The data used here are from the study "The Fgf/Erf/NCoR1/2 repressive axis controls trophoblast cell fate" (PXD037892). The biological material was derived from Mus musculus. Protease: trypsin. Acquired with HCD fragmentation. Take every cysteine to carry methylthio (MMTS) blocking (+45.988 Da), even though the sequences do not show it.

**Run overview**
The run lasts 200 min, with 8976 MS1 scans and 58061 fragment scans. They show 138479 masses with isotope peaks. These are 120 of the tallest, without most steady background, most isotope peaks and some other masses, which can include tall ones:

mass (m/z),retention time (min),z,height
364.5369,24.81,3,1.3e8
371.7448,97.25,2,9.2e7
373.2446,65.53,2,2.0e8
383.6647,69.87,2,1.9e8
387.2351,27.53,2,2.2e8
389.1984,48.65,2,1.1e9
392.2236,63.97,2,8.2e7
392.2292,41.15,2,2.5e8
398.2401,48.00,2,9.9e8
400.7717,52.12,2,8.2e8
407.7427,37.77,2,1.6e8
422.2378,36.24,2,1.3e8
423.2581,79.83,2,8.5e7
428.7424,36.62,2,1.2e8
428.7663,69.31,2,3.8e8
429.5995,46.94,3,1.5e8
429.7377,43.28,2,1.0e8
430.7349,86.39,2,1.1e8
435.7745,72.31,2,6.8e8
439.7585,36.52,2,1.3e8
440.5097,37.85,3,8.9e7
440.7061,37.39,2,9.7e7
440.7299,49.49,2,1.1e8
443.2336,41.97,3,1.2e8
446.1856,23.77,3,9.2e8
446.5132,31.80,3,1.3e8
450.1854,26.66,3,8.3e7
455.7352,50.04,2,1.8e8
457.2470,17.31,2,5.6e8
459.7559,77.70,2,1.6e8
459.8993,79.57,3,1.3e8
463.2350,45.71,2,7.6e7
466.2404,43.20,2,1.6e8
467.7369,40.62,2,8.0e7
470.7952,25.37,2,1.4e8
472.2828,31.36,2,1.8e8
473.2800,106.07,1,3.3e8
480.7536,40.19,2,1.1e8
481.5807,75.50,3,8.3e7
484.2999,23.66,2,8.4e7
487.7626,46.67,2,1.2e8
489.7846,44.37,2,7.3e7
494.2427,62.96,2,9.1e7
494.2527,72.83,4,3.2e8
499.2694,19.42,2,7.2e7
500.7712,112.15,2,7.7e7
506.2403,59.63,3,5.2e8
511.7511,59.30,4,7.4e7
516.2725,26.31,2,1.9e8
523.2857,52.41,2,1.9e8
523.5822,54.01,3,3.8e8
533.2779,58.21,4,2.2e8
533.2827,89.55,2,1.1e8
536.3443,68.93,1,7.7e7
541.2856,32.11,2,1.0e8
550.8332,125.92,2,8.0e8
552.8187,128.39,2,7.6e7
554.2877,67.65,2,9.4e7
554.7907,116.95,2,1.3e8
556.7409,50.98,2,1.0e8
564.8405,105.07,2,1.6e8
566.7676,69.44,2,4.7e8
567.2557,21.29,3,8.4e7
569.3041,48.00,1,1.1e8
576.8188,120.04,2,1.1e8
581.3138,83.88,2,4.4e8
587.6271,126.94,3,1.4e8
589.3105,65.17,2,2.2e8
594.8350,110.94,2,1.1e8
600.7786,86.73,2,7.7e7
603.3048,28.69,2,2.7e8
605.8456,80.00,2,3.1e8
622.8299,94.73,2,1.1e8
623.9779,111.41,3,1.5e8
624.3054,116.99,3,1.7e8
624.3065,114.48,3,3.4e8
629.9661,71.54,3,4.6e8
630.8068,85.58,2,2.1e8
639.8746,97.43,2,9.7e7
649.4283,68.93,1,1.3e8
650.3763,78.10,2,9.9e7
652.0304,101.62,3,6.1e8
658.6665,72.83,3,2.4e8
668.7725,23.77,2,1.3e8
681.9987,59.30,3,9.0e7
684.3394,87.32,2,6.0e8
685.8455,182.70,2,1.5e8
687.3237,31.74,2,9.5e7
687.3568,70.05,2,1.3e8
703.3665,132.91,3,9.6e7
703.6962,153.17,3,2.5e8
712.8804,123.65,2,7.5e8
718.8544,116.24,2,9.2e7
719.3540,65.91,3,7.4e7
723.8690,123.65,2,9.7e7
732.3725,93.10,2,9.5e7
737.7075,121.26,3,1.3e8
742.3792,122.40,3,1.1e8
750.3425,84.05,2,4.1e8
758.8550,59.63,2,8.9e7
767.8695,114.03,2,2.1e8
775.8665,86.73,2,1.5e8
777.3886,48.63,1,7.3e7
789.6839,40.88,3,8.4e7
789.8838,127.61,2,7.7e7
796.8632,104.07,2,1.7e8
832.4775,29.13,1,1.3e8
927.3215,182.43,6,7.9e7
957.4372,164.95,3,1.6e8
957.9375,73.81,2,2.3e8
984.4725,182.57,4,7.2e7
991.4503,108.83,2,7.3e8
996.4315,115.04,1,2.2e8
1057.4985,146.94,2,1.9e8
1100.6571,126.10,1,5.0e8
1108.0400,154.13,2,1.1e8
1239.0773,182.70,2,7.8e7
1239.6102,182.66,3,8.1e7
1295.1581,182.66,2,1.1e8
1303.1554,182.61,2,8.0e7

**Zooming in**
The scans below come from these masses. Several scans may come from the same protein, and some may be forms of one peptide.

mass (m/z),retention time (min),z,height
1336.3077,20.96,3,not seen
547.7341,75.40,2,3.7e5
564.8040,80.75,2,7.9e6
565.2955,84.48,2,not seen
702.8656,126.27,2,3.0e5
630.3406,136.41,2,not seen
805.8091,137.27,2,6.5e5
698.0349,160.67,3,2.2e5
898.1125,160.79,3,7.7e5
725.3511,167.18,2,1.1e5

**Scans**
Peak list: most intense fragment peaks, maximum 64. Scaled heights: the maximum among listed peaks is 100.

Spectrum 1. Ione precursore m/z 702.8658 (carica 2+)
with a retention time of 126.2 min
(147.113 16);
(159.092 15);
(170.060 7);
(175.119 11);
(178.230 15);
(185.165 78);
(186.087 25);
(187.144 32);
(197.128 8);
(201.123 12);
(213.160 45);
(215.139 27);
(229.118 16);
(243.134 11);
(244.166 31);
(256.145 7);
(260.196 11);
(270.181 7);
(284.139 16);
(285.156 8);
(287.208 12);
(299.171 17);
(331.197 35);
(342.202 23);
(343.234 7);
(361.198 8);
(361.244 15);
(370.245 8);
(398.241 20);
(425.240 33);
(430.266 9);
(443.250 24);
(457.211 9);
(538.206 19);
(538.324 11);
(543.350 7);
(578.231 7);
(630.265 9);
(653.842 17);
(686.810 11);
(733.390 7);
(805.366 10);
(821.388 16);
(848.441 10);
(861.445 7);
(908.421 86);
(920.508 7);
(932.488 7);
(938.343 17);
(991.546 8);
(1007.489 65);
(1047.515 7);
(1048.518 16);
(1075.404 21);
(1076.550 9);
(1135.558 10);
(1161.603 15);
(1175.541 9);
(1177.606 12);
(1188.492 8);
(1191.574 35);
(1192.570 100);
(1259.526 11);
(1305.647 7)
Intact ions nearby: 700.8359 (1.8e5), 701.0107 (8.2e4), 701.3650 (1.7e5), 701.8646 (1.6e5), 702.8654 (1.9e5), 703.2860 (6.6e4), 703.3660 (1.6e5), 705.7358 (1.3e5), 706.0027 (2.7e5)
Candidates:
#1 VLGQVSCELVSPK, probability 99%
Protein: Exosome complex component RRP45 (Exosc9, Q9JHI7)
Ions assigned:
(147.113 16) y1;
(159.092 15) ?;
(170.060 7) ?;
(175.119 11) ?;
(178.230 15) ?;
(185.165 78) a2;
(186.087 25) GQ internal;
(187.144 32) ?;
(197.128 8) ?;
(201.123 12) ?;
(213.160 45) b2;
(215.139 27) EL-28 internal;
(229.118 16) ?;
(243.134 11) EL internal;
(244.166 31) y2;
(256.145 7) ?;
(260.196 11) ?;
(270.181 7) b3;
(284.139 16) ?;
(285.156 8) GQV internal;
(287.208 12) ?;
(299.171 17) LGQ internal;
(331.197 35) y3;
(342.202 23) ELV internal;
(343.234 7) ?;
(361.198 8) ?;
(361.244 15) ?;
(370.245 8) a4;
(398.241 20) b4;
(425.240 33) ?;
(430.266 9) y4;
(443.250 24) ?;
(457.211 9) ?;
(538.206 19) ?;
(538.324 11) ?;
(543.350 7) y5;
(578.231 7) ?;
(630.265 9) ?;
(653.842 17) ?;
(686.810 11) ?;
(733.390 7) ?;
(805.366 10) ?;
(821.388 16) y7;
(848.441 10) ?;
(861.445 7) ?;
(908.421 86) y8;
(920.508 7) ?;
(932.488 7) ?;
(938.343 17) ?;
(991.546 8) ?;
(1007.489 65) y9;
(1047.515 7) ?;
(1048.518 16) ?;
(1075.404 21) ?;
(1076.550 9) ?;
(1135.558 10) y10;
(1161.603 15) ?;
(1175.541 9) y11-17;
(1177.606 12) ?;
(1188.492 8) ?;
(1191.574 35) ?;
(1192.570 100) y11;
(1259.526 11) ?;
(1305.647 7) y12

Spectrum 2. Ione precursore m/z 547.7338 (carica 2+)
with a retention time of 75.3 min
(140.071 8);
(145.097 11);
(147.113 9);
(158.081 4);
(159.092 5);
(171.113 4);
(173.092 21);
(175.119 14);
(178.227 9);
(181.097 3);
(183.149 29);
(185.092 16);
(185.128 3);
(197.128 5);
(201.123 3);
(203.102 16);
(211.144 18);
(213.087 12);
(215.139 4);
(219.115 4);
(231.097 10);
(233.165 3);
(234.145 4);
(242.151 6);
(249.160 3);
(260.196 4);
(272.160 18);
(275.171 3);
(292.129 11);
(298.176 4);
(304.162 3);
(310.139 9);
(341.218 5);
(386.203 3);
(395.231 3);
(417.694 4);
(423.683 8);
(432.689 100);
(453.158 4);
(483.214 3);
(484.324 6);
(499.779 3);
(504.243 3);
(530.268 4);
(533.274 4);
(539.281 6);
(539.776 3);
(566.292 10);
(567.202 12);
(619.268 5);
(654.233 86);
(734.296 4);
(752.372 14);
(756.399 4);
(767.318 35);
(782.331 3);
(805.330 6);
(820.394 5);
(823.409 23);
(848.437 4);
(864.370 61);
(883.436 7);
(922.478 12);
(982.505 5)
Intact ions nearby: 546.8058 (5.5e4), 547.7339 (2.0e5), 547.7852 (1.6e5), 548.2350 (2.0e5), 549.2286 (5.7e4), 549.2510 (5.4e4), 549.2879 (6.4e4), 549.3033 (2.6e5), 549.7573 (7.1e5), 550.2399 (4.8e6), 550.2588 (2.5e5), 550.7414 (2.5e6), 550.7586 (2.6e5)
Candidates:
#1 ETPLSNCER, probability 99%
Protein: Exosome complex component RRP45 (Exosc9, Q9JHI7)
Ions assigned:
(140.071 8) ?;
(145.097 11) ?;
(147.113 9) ?;
(158.081 4) ?;
(159.092 5) ?;
(171.113 4) ?;
(173.092 21) ?;
(175.119 14) y1;
(178.227 9) ?;
(181.097 3) ?;
(183.149 29) PL-28 internal;
(185.092 16) ?;
(185.128 3) ?;
(197.128 5) ?;
(201.123 3) LS internal;
(203.102 16) a2;
(211.144 18) PL internal;
(213.087 12) b2-18;
(215.139 4) ?;
(219.115 4) ?;
(231.097 10) b2;
(233.165 3) ?;
(234.145 4) ?;
(242.151 6) ?;
(249.160 3) ?;
(260.196 4) ?;
(272.160 18) ?;
(275.171 3) ?;
(292.129 11) ?;
(298.176 4) PLS internal;
(304.162 3) y2;
(310.139 9) b3-18;
(341.218 5) ?;
(386.203 3) ?;
(395.231 3) ?;
(417.694 4) ?;
(423.683 8) y7-18^2;
(432.689 100) y7^2;
(453.158 4) y3;
(483.214 3) y8^2;
(484.324 6) ?;
(499.779 3) ?;
(504.243 3) ?;
(530.268 4) ?;
(533.274 4) ?;
(539.281 6) ?;
(539.776 3) ?;
(566.292 10) ?;
(567.202 12) y4;
(619.268 5) ?;
(654.233 86) y5;
(734.296 4) ?;
(752.372 14) ?;
(756.399 4) ?;
(767.318 35) y6;
(782.331 3) ?;
(805.330 6) ?;
(820.394 5) ?;
(823.409 23) ?;
(848.437 4) ?;
(864.370 61) y7;
(883.436 7) ?;
(922.478 12) ?;
(982.505 5) ?

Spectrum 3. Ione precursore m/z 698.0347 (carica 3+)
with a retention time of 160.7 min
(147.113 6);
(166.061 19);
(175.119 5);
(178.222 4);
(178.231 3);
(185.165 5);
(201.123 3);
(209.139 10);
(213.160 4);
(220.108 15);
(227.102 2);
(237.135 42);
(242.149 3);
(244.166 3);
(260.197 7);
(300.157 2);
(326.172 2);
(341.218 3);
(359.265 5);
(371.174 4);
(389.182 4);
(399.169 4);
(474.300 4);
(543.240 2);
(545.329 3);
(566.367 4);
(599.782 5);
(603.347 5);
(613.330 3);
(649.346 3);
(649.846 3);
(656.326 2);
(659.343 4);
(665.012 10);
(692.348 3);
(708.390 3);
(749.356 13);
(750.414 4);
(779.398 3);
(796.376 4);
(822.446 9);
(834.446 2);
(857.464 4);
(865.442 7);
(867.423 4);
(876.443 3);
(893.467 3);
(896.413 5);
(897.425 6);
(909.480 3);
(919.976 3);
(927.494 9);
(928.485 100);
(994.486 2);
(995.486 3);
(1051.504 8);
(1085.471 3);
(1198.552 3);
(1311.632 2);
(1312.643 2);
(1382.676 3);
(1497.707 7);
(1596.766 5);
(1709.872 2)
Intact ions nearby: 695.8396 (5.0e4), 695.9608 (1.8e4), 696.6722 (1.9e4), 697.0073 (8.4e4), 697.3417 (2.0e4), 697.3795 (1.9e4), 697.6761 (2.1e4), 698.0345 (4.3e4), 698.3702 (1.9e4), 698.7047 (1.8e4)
Candidates:
#1 VHPDLDRETEEILADVLK, probability 90%
Protein: Eukaryotic translation initiation factor 6 (Eif6, O55135)
Ions assigned:
(147.113 6) y1;
(166.061 19) ?;
(175.119 5) ?;
(178.222 4) ?;
(178.231 3) ?;
(185.165 5) VL-28 internal;
(201.123 3) ?;
(209.139 10) a2;
(213.160 4) VL internal;
(220.108 15) ?;
(227.102 2) ?;
(237.135 42) b2;
(242.149 3) ?;
(244.166 3) ?;
(260.197 7) y2;
(300.157 2) LAD internal;
(326.172 2) PDL internal;
(341.218 3) ?;
(359.265 5) y3;
(371.174 4) ?;
(389.182 4) ?;
(399.169 4) ?;
(474.300 4) ?;
(543.240 2) ?;
(545.329 3) y5;
(566.367 4) ?;
(599.782 5) ?;
(603.347 5) ?;
(613.330 3) ?;
(649.346 3) ?;
(649.846 3) ?;
(656.326 2) ?;
(659.343 4) ?;
(665.012 10) y17^3;
(692.348 3) ?;
(708.390 3) y12^2;
(749.356 13) ?;
(750.414 4) ?;
(779.398 3) ?;
(796.376 4) ?;
(822.446 9) y14^2;
(834.446 2) ?;
(857.464 4) ?;
(865.442 7) ?;
(867.423 4) b15^2;
(876.443 3) ?;
(893.467 3) ?;
(896.413 5) ?;
(897.425 6) ?;
(909.480 3) ?;
(919.976 3) y16-17^2;
(927.494 9) ?;
(928.485 100) y16^2;
(994.486 2) ?;
(995.486 3) ?;
(1051.504 8) ?;
(1085.471 3) ?;
(1198.552 3) ?;
(1311.632 2) ?;
(1312.643 2) ?;
(1382.676 3) ?;
(1497.707 7) ?;
(1596.766 5) ?;
(1709.872 2) ?

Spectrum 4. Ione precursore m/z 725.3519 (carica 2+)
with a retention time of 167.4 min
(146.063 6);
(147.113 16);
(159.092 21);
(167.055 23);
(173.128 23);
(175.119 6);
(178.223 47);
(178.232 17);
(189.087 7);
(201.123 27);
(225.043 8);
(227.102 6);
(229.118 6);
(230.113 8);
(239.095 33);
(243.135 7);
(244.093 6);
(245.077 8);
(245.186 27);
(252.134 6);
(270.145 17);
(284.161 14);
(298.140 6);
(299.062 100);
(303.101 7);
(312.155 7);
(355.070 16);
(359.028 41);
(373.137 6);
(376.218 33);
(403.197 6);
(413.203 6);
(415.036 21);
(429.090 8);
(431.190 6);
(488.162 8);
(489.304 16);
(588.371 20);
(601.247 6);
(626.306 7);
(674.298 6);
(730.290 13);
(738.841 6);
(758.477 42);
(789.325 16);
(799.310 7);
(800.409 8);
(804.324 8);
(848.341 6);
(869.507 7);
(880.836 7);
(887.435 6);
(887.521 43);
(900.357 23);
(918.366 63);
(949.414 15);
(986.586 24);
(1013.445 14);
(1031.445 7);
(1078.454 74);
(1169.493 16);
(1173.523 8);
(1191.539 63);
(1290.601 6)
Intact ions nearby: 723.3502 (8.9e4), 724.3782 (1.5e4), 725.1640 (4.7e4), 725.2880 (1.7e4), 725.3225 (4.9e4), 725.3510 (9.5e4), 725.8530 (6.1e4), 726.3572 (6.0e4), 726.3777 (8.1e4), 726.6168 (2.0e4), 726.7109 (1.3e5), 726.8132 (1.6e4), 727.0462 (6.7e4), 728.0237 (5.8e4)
Candidates:
#1 TSIEDQDELSSLL, probability 99%
Protein: Eukaryotic translation initiation factor 6 (Eif6, O55135)
Ions assigned:
(146.063 6) ?;
(147.113 16) ?;
(159.092 21) ?;
(167.055 23) ?;
(173.128 23) ?;
(175.119 6) ?;
(178.223 47) ?;
(178.232 17) ?;
(189.087 7) b2;
(201.123 27) ?;
(225.043 8) ?;
(227.102 6) ?;
(229.118 6) ?;
(230.113 8) ?;
(239.095 33) ?;
(243.135 7) ?;
(244.093 6) ?;
(245.077 8) ?;
(245.186 27) y2;
(252.134 6) ?;
(270.145 17) ?;
(284.161 14) b3-18;
(298.140 6) ?;
(299.062 100) ?;
(303.101 7) ?;
(312.155 7) ?;
(355.070 16) ?;
(359.028 41) ?;
(373.137 6) ?;
(376.218 33) ?;
(403.197 6) ?;
(413.203 6) b4-18;
(415.036 21) ?;
(429.090 8) ?;
(431.190 6) ?;
(488.162 8) ?;
(489.304 16) ?;
(588.371 20) ?;
(601.247 6) ?;
(626.306 7) ?;
(674.298 6) b6;
(730.290 13) ?;
(738.841 6) ?;
(758.477 42) ?;
(789.325 16) b7;
(799.310 7) ?;
(800.409 8) ?;
(804.324 8) ?;
(848.341 6) ?;
(869.507 7) ?;
(880.836 7) ?;
(887.435 6) y8-17;
(887.521 43) ?;
(900.357 23) b8-18;
(918.366 63) b8;
(949.414 15) ?;
(986.586 24) ?;
(1013.445 14) b9-18;
(1031.445 7) b9;
(1078.454 74) ?;
(1169.493 16) ?;
(1173.523 8) ?;
(1191.539 63) ?;
(1290.601 6) ?

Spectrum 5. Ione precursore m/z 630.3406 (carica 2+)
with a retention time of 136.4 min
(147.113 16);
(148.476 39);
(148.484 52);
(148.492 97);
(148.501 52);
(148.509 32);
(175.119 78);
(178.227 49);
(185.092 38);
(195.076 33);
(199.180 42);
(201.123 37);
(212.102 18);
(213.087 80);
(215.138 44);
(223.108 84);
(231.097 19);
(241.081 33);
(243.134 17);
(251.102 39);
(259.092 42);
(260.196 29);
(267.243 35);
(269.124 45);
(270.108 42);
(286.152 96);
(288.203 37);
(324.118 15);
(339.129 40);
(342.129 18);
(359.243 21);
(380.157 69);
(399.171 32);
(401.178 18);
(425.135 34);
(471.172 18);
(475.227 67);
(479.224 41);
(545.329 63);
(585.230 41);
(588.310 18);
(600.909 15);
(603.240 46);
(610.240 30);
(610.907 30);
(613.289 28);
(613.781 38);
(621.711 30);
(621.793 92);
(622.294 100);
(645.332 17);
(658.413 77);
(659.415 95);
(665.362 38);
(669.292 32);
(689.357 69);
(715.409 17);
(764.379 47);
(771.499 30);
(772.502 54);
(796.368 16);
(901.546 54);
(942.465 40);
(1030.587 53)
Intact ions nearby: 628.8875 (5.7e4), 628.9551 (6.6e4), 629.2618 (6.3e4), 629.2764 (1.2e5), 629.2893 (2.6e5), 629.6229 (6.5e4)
Relative to scan 3, the neutral mass is about 832.42 Da lighter. Recurring here: scan 3's y1, y2 and y5.
Candidates:
#1 ETEEILADVLK, probability 90%
Protein: Eukaryotic translation initiation factor 6 (Eif6, O55135)
Ions assigned:
(147.113 16) y1;
(148.476 39) ?;
(148.484 52) ?;
(148.492 97) ?;
(148.501 52) ?;
(148.509 32) ?;
(175.119 78) ?;
(178.227 49) ?;
(185.092 38) ?;
(195.076 33) ?;
(199.180 42) ?;
(201.123 37) ?;
(212.102 18) ?;
(213.087 80) b2-18;
(215.138 44) ?;
(223.108 84) ?;
(231.097 19) b2;
(241.081 33) ?;
(243.134 17) ?;
(251.102 39) ?;
(259.092 42) ?;
(260.196 29) y2;
(267.243 35) ?;
(269.124 45) ?;
(270.108 42) ?;
(286.152 96) ?;
(288.203 37) ?;
(324.118 15) ?;
(339.129 40) ?;
(342.129 18) b3-18;
(359.243 21) ?;
(380.157 69) ?;
(399.171 32) ?;
(401.178 18) ?;
(425.135 34) ?;
(471.172 18) b4-18;
(475.227 67) ?;
(479.224 41) ?;
(545.329 63) y5;
(585.230 41) ?;
(588.310 18) ?;
(600.909 15) ?;
(603.240 46) ?;
(610.240 30) ?;
(610.907 30) ?;
(613.289 28) ?;
(613.781 38) ?;
(621.711 30) ?;
(621.793 92) ?;
(622.294 100) ?;
(645.332 17) ?;
(658.413 77) y6;
(659.415 95) ?;
(665.362 38) ?;
(669.292 32) ?;
(689.357 69) ?;
(715.409 17) ?;
(764.379 47) ?;
(771.499 30) y7;
(772.502 54) ?;
(796.368 16) ?;
(901.546 54) ?;
(942.465 40) ?;
(1030.587 53) ?

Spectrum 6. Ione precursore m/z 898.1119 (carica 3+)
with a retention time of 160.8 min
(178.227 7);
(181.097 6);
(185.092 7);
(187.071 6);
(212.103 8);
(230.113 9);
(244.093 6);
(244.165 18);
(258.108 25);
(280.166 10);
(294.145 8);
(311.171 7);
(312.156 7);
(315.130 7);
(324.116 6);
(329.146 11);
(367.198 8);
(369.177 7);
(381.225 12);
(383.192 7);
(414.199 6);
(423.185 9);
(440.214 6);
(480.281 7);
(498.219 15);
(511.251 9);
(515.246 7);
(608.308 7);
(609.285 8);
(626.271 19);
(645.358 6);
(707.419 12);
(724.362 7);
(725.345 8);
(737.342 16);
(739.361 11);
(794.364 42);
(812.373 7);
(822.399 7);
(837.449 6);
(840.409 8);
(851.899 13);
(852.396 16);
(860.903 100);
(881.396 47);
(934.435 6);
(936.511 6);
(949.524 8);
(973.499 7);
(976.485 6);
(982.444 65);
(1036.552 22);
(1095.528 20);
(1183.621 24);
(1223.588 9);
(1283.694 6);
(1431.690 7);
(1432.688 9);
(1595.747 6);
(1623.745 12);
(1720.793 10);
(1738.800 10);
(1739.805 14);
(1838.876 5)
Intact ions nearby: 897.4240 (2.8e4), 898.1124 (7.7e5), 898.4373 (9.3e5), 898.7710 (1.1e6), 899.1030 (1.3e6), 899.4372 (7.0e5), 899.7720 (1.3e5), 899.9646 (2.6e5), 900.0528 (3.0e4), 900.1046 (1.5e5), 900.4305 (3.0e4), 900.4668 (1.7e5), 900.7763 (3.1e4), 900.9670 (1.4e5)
Candidates:
#1 QTVADQVLVGSYCVFSNQGGLVHPK, probability 90%
Protein: Eukaryotic translation initiation factor 6 (Eif6, O55135)
Ions assigned:
(178.227 7) ?;
(181.097 6) ?;
(185.092 7) ?;
(187.071 6) AD internal;
(212.103 8) b2-18;
(230.113 9) b2;
(244.093 6) DQ internal;
(244.165 18) y2;
(258.108 25) ?;
(280.166 10) ?;
(294.145 8) ?;
(311.171 7) b3-18;
(312.156 7) b3-17;
(315.130 7) ADQ internal;
(324.116 6) ?;
(329.146 11) ?;
(367.198 8) ?;
(369.177 7) ?;
(381.225 12) y3;
(383.192 7) b4-17;
(414.199 6) VADQ internal;
(423.185 9) ?;
(440.214 6) ?;
(480.281 7) ?;
(498.219 15) b5-17;
(511.251 9) ?;
(515.246 7) b5;
(608.308 7) ?;
(609.285 8) ?;
(626.271 19) b6-17;
(645.358 6) ?;
(707.419 12) y7;
(724.362 7) b7-18;
(725.345 8) b7-17;
(737.342 16) ?;
(739.361 11) ?;
(794.364 42) ?;
(812.373 7) ?;
(822.399 7) ?;
(837.449 6) b8-18;
(840.409 8) ?;
(851.899 13) ?;
(852.396 16) ?;
(860.903 100) y16-18^2;
(881.396 47) ?;
(934.435 6) ?;
(936.511 6) b9-18;
(949.524 8) y9;
(973.499 7) ?;
(976.485 6) ?;
(982.444 65) ?;
(1036.552 22) y10;
(1095.528 20) ?;
(1183.621 24) y11;
(1223.588 9) y23-17^2;
(1283.694 6) ?;
(1431.690 7) y13;
(1432.688 9) y13 iso1;
(1595.747 6) ?;
(1623.745 12) ?;
(1720.793 10) y16-18;
(1738.800 10) y16;
(1739.805 14) y16 iso1;
(1838.876 5) ?

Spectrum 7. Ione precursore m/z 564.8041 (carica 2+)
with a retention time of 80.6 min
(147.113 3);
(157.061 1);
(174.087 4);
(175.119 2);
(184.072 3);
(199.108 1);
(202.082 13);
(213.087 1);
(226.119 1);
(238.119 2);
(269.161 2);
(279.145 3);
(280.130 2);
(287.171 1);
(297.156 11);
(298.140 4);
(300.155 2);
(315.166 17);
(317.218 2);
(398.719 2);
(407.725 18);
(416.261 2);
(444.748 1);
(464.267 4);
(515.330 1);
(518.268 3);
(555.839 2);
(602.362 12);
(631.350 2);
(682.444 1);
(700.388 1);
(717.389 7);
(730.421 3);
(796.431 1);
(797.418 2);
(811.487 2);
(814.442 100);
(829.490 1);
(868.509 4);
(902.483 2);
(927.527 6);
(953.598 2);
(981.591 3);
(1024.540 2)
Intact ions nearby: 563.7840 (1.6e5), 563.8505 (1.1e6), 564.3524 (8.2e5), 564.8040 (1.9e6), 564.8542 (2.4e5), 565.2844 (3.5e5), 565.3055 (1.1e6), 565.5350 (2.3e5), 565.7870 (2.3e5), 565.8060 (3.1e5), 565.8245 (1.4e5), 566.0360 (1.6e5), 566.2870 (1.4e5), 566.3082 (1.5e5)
Candidates:
#1 NSLPDSVQIR, probability 99%
Protein: Eukaryotic translation initiation factor 6 (Eif6, O55135)
Ions assigned:
(147.113 3) ?;
(157.061 1) ?;
(174.087 4) a2;
(175.119 2) y1;
(184.072 3) b2-18;
(199.108 1) ?;
(202.082 13) b2;
(213.087 1) PD internal;
(226.119 1) ?;
(238.119 2) ?;
(269.161 2) ?;
(279.145 3) ?;
(280.130 2) ?;
(287.171 1) a3;
(297.156 11) b3-18;
(298.140 4) b3-17;
(300.155 2) ?;
(315.166 17) b3;
(317.218 2) ?;
(398.719 2) y7-18^2;
(407.725 18) y7^2;
(416.261 2) y3;
(444.748 1) ?;
(464.267 4) y8^2;
(515.330 1) y4;
(518.268 3) ?;
(555.839 2) ?;
(602.362 12) y5;
(631.350 2) ?;
(682.444 1) ?;
(700.388 1) ?;
(717.389 7) y6;
(730.421 3) ?;
(796.431 1) y7-18;
(797.418 2) y7-17;
(811.487 2) ?;
(814.442 100) y7;
(829.490 1) ?;
(868.509 4) ?;
(902.483 2) ?;
(927.527 6) y8;
(953.598 2) ?;
(981.591 3) ?;
(1024.540 2) ?

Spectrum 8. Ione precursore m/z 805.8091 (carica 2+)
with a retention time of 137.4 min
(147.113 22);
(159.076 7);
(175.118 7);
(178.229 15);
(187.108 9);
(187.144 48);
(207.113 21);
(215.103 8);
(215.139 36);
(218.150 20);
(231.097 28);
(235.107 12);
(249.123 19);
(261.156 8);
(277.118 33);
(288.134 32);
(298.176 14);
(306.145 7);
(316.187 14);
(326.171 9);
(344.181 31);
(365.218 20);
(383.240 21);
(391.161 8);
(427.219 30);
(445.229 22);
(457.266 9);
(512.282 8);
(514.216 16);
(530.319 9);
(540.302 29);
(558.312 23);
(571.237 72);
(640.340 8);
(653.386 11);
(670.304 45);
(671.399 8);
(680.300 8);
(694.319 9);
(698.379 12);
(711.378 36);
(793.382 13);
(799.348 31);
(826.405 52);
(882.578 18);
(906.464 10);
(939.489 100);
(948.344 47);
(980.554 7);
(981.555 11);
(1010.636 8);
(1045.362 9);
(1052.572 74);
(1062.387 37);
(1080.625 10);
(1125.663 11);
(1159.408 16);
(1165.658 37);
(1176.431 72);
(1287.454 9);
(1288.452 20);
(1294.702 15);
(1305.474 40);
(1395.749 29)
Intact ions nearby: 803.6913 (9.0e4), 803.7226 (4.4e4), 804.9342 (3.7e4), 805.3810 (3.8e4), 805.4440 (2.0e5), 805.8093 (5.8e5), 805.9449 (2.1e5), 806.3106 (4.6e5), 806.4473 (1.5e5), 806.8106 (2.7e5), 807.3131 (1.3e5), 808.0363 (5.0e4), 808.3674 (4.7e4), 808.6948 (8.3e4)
Candidates:
#1 ASFENNCEVGCFAK, probability 99%
Protein: Eukaryotic translation initiation factor 6 (Eif6, O55135)
Ions assigned:
(147.113 22) y1;
(159.076 7) b2;
(175.118 7) ?;
(178.229 15) ?;
(187.108 9) ?;
(187.144 48) ?;
(207.113 21) ?;
(215.103 8) ?;
(215.139 36) ?;
(218.150 20) y2;
(231.097 28) ?;
(235.107 12) ?;
(249.123 19) ?;
(261.156 8) ?;
(277.118 33) ?;
(288.134 32) b3-18;
(298.176 14) ?;
(306.145 7) b3;
(316.187 14) ?;
(326.171 9) ?;
(344.181 31) ?;
(365.218 20) y3;
(383.240 21) ?;
(391.161 8) FEN internal;
(427.219 30) ?;
(445.229 22) ?;
(457.266 9) ?;
(512.282 8) ?;
(514.216 16) y4;
(530.319 9) ?;
(540.302 29) ?;
(558.312 23) ?;
(571.237 72) y5;
(640.340 8) ?;
(653.386 11) ?;
(670.304 45) y6;
(671.399 8) ?;
(680.300 8) ?;
(694.319 9) ?;
(698.379 12) ?;
(711.378 36) ?;
(793.382 13) ?;
(799.348 31) y7;
(826.405 52) ?;
(882.578 18) ?;
(906.464 10) ?;
(939.489 100) ?;
(948.344 47) y8;
(980.554 7) ?;
(981.555 11) ?;
(1010.636 8) ?;
(1045.362 9) y9-17;
(1052.572 74) ?;
(1062.387 37) y9;
(1080.625 10) ?;
(1125.663 11) ?;
(1159.408 16) y10-17;
(1165.658 37) ?;
(1176.431 72) y10;
(1287.454 9) y11-18;
(1288.452 20) y11-17;
(1294.702 15) ?;
(1305.474 40) y11;
(1395.749 29) ?

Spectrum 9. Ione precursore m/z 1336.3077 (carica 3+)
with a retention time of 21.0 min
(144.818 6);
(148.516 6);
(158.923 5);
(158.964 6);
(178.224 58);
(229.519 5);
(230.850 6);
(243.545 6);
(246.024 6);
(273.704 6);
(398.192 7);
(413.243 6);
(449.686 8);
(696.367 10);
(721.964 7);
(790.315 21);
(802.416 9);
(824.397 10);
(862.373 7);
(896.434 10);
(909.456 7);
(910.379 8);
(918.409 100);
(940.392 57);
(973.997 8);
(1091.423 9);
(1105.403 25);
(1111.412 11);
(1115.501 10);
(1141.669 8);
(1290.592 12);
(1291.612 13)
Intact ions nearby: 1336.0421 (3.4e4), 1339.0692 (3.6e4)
Candidates: not identified

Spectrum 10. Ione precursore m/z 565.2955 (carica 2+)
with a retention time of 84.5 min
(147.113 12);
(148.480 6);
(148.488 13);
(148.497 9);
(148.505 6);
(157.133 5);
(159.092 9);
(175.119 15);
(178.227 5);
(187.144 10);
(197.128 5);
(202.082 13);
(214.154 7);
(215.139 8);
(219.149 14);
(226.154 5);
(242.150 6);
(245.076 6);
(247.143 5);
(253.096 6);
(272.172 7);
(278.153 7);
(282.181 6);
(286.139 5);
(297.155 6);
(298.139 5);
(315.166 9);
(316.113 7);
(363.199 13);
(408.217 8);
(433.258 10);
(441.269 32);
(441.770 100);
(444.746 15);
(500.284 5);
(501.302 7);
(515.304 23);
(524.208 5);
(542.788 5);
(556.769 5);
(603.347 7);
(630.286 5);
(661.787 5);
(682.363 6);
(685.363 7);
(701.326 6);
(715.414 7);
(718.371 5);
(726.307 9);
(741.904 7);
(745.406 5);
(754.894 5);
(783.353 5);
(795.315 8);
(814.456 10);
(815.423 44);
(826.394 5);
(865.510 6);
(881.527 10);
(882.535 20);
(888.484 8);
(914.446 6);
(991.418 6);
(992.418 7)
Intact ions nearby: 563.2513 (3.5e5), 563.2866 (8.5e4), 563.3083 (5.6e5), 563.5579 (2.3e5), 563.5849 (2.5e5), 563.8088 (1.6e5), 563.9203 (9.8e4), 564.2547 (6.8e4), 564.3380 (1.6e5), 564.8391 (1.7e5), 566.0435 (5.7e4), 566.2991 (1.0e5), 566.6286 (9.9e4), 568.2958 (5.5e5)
Compared with scan 7, this peptide measures about 0.98 Da heavier. Shared peaks include scan 7's b2, b3 and y1. Shifted by that mass, divided by the ion's charge: that scan's y5 to 603.347, y6 to 718.371, y7 to 815.423, y7^2 to 408.217.
Candidates:
#1 NSLPDSVQ(deam)IR, probability 95%
Protein: Eukaryotic translation initiation factor 6 (Eif6, O55135)
Ions assigned:
(147.113 12) ?;
(148.480 6) ?;
(148.488 13) ?;
(148.497 9) ?;
(148.505 6) ?;
(157.133 5) ?;
(159.092 9) ?;
(175.119 15) y1;
(178.227 5) ?;
(187.144 10) ?;
(197.128 5) ?;
(202.082 13) b2;
(214.154 7) ?;
(215.139 8) ?;
(219.149 14) ?;
(226.154 5) ?;
(242.150 6) ?;
(245.076 6) ?;
(247.143 5) ?;
(253.096 6) ?;
(272.172 7) ?;
(278.153 7) ?;
(282.181 6) ?;
(286.139 5) ?;
(297.155 6) b3-18;
(298.139 5) b3-17;
(315.166 9) b3;
(316.113 7) ?;
(363.199 13) ?;
(408.217 8) y7^2;
(433.258 10) ?;
(441.269 32) ?;
(441.770 100) ?;
(444.746 15) ?;
(500.284 5) ?;
(501.302 7) ?;
(515.304 23) ?;
(524.208 5) ?;
(542.788 5) ?;
(556.769 5) ?;
(603.347 7) y5;
(630.286 5) ?;
(661.787 5) ?;
(682.363 6) ?;
(685.363 7) ?;
(701.326 6) ?;
(715.414 7) ?;
(718.371 5) y6;
(726.307 9) ?;
(741.904 7) ?;
(745.406 5) ?;
(754.894 5) ?;
(783.353 5) ?;
(795.315 8) ?;
(814.456 10) ?;
(815.423 44) y7;
(826.394 5) ?;
(865.510 6) ?;
(881.527 10) ?;
(882.535 20) ?;
(888.484 8) ?;
(914.446 6) ?;
(991.418 6) ?;
(992.418 7) ?

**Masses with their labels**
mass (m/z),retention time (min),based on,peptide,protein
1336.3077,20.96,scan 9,unassigned,-
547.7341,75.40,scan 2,ETPLSNCER,Exosc9
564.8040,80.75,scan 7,NSLPDSVQIR,Eif6
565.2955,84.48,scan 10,NSLPDSVQ(deam)IR,Eif6
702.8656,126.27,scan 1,VLGQVSCELVSPK,Exosc9
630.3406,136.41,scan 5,ETEEILADVLK,Eif6
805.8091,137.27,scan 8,ASFENNCEVGCFAK,Eif6
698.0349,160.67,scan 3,VHPDLDRETEEILADVLK,Eif6
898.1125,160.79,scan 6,QTVADQVLVGSYCVFSNQGGLVHPK,Eif6
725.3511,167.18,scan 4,TSIEDQDELSSLL,Eif6

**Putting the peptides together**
- Scans 1 and 2: 2 peptides of Exosome complex component RRP45 (Exosc9, Q9JHI7). These scans cover residues 3-11 and 55-67 of its 438 residues.
- Scans 3, 4, 5, 6, 7, 8 and 10: 6 peptides of Eukaryotic translation initiation factor 6 (Eif6, O55135). These scans cover residues 5-18, 86-95, 117-134 and 140-177 of its 245 residues.